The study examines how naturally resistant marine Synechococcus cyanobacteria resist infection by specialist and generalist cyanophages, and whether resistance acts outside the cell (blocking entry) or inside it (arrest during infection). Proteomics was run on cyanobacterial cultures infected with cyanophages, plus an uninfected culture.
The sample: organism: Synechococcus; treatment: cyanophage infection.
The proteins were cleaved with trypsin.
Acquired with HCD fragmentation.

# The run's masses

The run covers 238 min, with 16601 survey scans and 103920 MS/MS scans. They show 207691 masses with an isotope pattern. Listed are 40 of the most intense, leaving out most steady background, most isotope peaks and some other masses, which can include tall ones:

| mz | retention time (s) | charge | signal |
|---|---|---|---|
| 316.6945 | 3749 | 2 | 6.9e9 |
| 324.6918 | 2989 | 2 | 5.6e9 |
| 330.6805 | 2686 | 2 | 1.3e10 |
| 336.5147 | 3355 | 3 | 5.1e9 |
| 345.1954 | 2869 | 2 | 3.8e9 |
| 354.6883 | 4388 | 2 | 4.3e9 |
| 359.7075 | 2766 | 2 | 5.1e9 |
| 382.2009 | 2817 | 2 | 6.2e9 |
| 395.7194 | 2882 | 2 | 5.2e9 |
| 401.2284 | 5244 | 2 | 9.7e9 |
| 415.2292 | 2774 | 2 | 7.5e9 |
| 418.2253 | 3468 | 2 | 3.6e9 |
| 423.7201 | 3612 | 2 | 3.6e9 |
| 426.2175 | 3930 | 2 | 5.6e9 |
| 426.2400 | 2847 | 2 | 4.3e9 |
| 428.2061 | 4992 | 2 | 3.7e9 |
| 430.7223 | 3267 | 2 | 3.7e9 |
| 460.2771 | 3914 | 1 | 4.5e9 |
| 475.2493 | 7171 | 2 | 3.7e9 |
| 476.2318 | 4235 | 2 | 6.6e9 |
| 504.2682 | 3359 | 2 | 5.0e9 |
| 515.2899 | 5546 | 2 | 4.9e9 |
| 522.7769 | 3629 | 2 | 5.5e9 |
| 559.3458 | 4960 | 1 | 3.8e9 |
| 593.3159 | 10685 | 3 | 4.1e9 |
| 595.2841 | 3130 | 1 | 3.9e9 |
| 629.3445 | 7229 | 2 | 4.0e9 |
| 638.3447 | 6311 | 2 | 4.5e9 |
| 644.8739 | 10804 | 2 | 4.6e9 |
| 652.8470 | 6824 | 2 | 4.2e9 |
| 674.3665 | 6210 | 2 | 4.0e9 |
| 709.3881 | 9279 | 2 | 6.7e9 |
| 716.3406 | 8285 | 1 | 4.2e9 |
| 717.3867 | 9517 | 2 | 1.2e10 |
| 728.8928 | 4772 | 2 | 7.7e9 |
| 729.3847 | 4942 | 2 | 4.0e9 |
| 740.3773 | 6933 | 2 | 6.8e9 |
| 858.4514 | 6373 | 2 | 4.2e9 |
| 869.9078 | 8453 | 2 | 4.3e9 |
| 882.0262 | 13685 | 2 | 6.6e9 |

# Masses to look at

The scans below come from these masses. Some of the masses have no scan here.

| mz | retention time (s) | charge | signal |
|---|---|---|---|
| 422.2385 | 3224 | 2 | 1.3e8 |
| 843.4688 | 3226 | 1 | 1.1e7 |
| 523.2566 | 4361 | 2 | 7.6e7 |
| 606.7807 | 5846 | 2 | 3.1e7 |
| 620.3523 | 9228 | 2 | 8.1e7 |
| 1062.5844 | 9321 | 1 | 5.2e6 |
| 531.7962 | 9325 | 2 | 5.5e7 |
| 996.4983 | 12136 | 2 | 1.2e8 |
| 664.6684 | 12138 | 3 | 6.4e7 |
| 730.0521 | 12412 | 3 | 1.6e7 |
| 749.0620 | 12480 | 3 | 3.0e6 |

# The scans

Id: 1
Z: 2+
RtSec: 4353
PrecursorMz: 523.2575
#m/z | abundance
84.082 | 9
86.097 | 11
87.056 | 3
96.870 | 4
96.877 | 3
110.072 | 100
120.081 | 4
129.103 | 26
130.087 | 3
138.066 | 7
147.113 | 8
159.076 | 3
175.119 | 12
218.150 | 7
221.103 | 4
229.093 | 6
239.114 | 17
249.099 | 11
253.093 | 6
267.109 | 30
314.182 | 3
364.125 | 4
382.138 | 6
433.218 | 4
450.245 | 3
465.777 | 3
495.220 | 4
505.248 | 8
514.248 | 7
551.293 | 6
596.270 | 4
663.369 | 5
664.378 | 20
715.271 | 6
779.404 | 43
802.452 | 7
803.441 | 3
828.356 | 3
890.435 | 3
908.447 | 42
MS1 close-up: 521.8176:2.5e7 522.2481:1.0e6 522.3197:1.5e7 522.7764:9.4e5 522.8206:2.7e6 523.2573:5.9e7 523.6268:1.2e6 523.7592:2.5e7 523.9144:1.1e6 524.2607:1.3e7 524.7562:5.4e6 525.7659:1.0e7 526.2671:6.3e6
Explained peaks: 175.119 -> y1; 450.245 -> y3; 551.293 -> y4; 664.378 -> y5; 779.404 -> y6; 908.447 -> y7; 267.109 -> b2; 382.138 -> b3; 495.220 -> b4; 596.270 -> b5; 433.218 -> y3-NH3; 890.435 -> y7-H2O; 249.099 -> b2-H2O; 364.125 -> b3-H2O; 239.114 -> a2; 514.248 -> precursor-H2O 2+; 86.097 -> Imm-L/I; 110.072 -> Imm-H; 120.081 -> Imm-F
Likeliest peptide: HEDLTFQR (0.99)

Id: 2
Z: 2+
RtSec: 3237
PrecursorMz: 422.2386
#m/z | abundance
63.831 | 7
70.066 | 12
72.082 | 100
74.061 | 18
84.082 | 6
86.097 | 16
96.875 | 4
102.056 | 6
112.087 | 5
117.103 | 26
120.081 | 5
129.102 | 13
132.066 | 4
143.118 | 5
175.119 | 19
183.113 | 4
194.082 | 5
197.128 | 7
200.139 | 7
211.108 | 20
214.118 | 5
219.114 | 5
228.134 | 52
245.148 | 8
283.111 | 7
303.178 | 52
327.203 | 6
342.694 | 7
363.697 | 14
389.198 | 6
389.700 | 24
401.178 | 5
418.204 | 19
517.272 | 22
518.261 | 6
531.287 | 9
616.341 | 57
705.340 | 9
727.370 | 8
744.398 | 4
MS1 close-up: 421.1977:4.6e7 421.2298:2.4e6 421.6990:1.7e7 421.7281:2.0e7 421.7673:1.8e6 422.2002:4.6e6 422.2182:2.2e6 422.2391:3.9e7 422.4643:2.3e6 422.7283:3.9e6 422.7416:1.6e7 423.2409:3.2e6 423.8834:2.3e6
Explained peaks: 175.119 -> y1; 303.178 -> y2; 418.204 -> y3; 517.272 -> y4; 616.341 -> y5; 744.398 -> y6; 228.134 -> b2; 327.203 -> b3; 401.178 -> y3-NH3; 727.370 -> y6-NH3; 363.697 -> y6-H2O 2+; 211.108 -> b2-NH3; 200.139 -> a2; 72.082 -> Imm-V; 112.087 -> Imm-R-NH3
Likeliest peptide: VQVVDQR (0.99)

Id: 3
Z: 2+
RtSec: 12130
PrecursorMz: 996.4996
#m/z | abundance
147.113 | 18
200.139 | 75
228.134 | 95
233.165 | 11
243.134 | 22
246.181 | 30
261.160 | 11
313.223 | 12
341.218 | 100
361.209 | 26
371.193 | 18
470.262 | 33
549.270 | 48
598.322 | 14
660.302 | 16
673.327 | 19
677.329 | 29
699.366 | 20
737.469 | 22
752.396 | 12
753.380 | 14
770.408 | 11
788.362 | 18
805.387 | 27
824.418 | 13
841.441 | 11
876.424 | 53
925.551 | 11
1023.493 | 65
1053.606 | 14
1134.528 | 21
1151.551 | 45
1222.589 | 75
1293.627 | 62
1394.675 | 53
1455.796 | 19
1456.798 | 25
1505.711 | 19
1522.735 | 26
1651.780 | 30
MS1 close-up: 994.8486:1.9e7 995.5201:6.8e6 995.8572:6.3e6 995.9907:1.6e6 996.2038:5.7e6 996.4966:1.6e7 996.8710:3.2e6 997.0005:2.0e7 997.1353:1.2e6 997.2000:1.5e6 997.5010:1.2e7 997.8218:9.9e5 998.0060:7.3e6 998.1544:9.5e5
Explained peaks: 147.113 -> y1; 246.181 -> y2; 361.209 -> y3; 549.270 -> y5; 677.329 -> y6; 805.387 -> y7; 876.424 -> y8; 1023.493 -> y9; 1151.551 -> y10; 1222.589 -> y11; 1293.627 -> y12; 1394.675 -> y13; 1522.735 -> y14; 1651.780 -> y15; 228.134 -> b2; 341.218 -> b3; 470.262 -> b4; 598.322 -> b5; 699.366 -> b6; 770.408 -> b7; 841.441 -> b8; 660.302 -> y6-NH3; 788.362 -> y7-NH3; 1134.528 -> y10-NH3; 1505.711 -> y14-NH3; 752.396 -> b7-H2O; 753.380 -> b7-NH3; 824.418 -> b8-NH3; 200.139 -> a2; 313.223 -> a3; 243.134 -> internal LE; 371.193 -> internal LEQ
Likeliest peptide: NLLEQTAAQFAQQGMDVK (0.99)
Looks chimeric with: LFLDKWDGQTQVVPSFAGASTPPVIVGR/3 at m/z 995.87, with 261.160 -> b2; 737.469 -> y7; 925.551 -> y9; 1053.606 -> y11; 1455.796 -> y15

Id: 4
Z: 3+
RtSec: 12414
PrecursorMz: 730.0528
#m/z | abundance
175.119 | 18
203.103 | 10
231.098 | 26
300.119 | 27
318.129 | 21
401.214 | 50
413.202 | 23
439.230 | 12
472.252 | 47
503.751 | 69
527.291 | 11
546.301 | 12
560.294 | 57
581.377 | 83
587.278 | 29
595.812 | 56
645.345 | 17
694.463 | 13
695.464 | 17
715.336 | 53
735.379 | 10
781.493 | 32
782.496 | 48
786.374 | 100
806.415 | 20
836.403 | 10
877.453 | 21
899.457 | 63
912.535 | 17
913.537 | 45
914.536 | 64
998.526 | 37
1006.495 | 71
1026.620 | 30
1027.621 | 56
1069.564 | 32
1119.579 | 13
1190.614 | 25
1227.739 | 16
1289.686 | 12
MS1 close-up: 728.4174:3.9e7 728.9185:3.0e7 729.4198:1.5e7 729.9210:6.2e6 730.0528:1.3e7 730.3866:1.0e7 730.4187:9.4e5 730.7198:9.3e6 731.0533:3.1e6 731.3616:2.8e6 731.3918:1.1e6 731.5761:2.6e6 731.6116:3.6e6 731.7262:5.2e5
Explained peaks: 175.119 -> y1; 401.214 -> y3; 472.252 -> y4; 587.278 -> y5; 715.336 -> y6; 786.374 -> y7; 899.457 -> y8; 998.526 -> y9; 1069.564 -> y10; 735.379 -> b8; 806.415 -> b9; 877.453 -> b10; 439.230 -> b10 2+; 1006.495 -> b11; 503.751 -> b11 2+; 1119.579 -> b12; 560.294 -> b12 2+; 1190.614 -> b13; 595.812 -> b13 2+; 1289.686 -> b14; 645.345 -> b14 2+
Likeliest peptide: LGHGLADAAAEIAVLAQDAPER (0.99)

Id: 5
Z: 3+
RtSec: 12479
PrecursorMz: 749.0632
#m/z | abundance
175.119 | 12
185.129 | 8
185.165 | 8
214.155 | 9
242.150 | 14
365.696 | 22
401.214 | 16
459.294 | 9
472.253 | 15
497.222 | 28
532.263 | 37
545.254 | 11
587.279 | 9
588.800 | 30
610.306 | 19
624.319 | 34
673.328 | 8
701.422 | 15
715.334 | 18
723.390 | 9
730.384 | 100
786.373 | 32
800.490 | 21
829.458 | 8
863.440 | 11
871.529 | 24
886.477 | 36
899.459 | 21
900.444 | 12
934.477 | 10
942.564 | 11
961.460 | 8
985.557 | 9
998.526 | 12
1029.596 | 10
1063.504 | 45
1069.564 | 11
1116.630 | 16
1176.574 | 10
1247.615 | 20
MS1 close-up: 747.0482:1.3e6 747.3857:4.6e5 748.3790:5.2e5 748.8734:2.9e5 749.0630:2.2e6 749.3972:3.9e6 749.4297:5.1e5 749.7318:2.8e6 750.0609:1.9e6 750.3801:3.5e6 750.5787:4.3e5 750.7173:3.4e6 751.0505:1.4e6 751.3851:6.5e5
Explained peaks: 175.119 -> y1; 401.214 -> y3; 472.253 -> y4; 587.279 -> y5; 715.334 -> y6; 786.373 -> y7; 899.459 -> y8; 998.526 -> y9; 1069.564 -> y10; 863.440 -> b9; 934.477 -> b10; 1063.504 -> b11; 532.263 -> b11 2+; 588.800 -> b12 2+; 624.319 -> b13 2+; 185.129 -> internal LA; 242.150 -> internal GLA
Likeliest peptide: LGH[Carbamidomethyl]GLADAAAEIAVLAQDAPER (0.20); or [Carbamidomethyl]-LGHGLADAAAEIAVLAQDAPER (0.10)
These differ only in where the modification sits.

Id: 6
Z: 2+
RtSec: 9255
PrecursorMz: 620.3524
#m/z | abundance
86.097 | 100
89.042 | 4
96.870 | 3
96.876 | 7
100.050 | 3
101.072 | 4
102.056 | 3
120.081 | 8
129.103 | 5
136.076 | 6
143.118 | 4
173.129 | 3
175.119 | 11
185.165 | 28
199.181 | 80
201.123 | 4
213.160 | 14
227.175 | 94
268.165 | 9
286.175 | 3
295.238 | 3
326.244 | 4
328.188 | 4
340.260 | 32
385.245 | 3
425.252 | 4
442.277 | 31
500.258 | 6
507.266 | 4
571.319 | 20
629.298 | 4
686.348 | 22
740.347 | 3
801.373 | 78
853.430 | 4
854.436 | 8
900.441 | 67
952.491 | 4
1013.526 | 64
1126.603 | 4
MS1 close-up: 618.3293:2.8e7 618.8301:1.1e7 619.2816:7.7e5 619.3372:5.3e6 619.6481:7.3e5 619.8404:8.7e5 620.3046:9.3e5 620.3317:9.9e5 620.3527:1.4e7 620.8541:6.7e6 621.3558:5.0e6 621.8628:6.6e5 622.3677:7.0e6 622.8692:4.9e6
Explained peaks: 175.119 -> y1; 442.277 -> y4; 571.319 -> y5; 686.348 -> y6; 801.373 -> y7; 900.441 -> y8; 1013.526 -> y9; 507.266 -> y9 2+; 1126.603 -> y10; 227.175 -> b2; 340.260 -> b3; 952.491 -> b9; 425.252 -> y4-NH3; 199.181 -> a2; 185.165 -> internal LV-CO; 213.160 -> internal LV; 268.165 -> internal PGL; 326.244 -> internal LLV; 328.188 -> internal LVD; 86.097 -> Imm-L/I; 102.056 -> Imm-E
Likeliest peptide: LLLVDDEPGLR (0.99)

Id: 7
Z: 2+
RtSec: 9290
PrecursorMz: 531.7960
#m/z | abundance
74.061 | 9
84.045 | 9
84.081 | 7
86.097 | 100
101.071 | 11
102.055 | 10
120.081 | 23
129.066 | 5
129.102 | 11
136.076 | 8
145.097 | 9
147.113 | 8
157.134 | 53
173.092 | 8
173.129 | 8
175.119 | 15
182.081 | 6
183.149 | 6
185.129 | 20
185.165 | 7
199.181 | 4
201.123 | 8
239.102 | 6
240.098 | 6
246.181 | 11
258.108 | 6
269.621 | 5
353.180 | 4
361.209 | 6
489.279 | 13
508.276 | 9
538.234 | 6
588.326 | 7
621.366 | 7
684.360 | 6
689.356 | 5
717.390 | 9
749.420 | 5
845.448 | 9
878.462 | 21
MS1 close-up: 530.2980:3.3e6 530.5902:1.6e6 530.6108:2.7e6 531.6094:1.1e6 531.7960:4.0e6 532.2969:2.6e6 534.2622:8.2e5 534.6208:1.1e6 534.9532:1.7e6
Explained peaks: 147.113 -> y1; 246.181 -> y2; 361.209 -> y3; 508.276 -> y4; 621.366 -> y5; 749.420 -> y6; 878.462 -> y7; 185.129 -> b2; 129.102 -> y1-H2O; 157.134 -> a2; 240.098 -> internal EQ-H2O; 258.108 -> internal EQ; 84.045 -> Imm-E-H2O; 84.081 -> Imm-K-NH3; 86.097 -> Imm-L/I; 101.071 -> Imm-Q; 102.055 -> Imm-E; 120.081 -> Imm-F
Likeliest peptide: AIEQLFDVK (0.99)

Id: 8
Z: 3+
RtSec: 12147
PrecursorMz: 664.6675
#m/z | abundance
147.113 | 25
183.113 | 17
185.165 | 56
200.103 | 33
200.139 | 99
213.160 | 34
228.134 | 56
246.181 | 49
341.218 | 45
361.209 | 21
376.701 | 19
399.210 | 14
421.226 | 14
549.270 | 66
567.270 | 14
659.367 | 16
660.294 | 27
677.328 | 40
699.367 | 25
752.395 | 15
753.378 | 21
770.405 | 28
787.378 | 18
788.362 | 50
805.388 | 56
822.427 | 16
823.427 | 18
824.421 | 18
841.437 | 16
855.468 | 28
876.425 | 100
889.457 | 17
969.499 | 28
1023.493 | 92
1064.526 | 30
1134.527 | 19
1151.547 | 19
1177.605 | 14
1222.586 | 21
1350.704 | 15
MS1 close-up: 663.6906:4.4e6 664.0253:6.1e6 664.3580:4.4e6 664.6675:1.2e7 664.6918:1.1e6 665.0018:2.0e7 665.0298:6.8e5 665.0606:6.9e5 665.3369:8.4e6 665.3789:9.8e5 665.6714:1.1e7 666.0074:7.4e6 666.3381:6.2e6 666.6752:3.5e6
Same neutral mass as scan 3, at another charge and at about the same time. Recurring here: that scan's y3, y5, y6, y7, y8, y9, y10 and y11.
Explained peaks: 147.113 -> y1; 246.181 -> y2; 361.209 -> y3; 549.270 -> y5; 677.328 -> y6; 805.388 -> y7; 876.425 -> y8; 1023.493 -> y9; 1151.547 -> y10; 1222.586 -> y11; 228.134 -> b2; 341.218 -> b3; 699.367 -> b6; 770.405 -> b7; 841.437 -> b8; 969.499 -> b9; 787.378 -> y7-H2O; 788.362 -> y7-NH3; 1134.527 -> y10-NH3; 567.270 -> y10-H2O 2+; 752.395 -> b7-H2O; 753.378 -> b7-NH3; 823.427 -> b8-H2O; 824.421 -> b8-NH3; 200.139 -> a2; 200.103 -> internal AQ
Likeliest peptide: NLLEQTAAQFAQQGMDVK (0.99)

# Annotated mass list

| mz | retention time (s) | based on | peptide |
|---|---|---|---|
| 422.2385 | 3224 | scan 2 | VQVVDQR |
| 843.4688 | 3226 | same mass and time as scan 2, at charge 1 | VQVVDQR |
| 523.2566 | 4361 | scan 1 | HEDLTFQR |
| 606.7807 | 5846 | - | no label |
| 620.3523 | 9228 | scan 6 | LLLVDDEPGLR |
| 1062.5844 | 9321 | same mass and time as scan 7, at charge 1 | AIEQLFDVK |
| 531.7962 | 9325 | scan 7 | AIEQLFDVK |
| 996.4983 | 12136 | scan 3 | NLLEQTAAQFAQQGMDVK |
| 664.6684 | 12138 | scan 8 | NLLEQTAAQFAQQGMDVK |
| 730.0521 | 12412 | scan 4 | LGHGLADAAAEIAVLAQDAPER |
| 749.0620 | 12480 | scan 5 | LGH[Carbamidomethyl]GLADAAAEIAVLAQDAPER (only a guess) |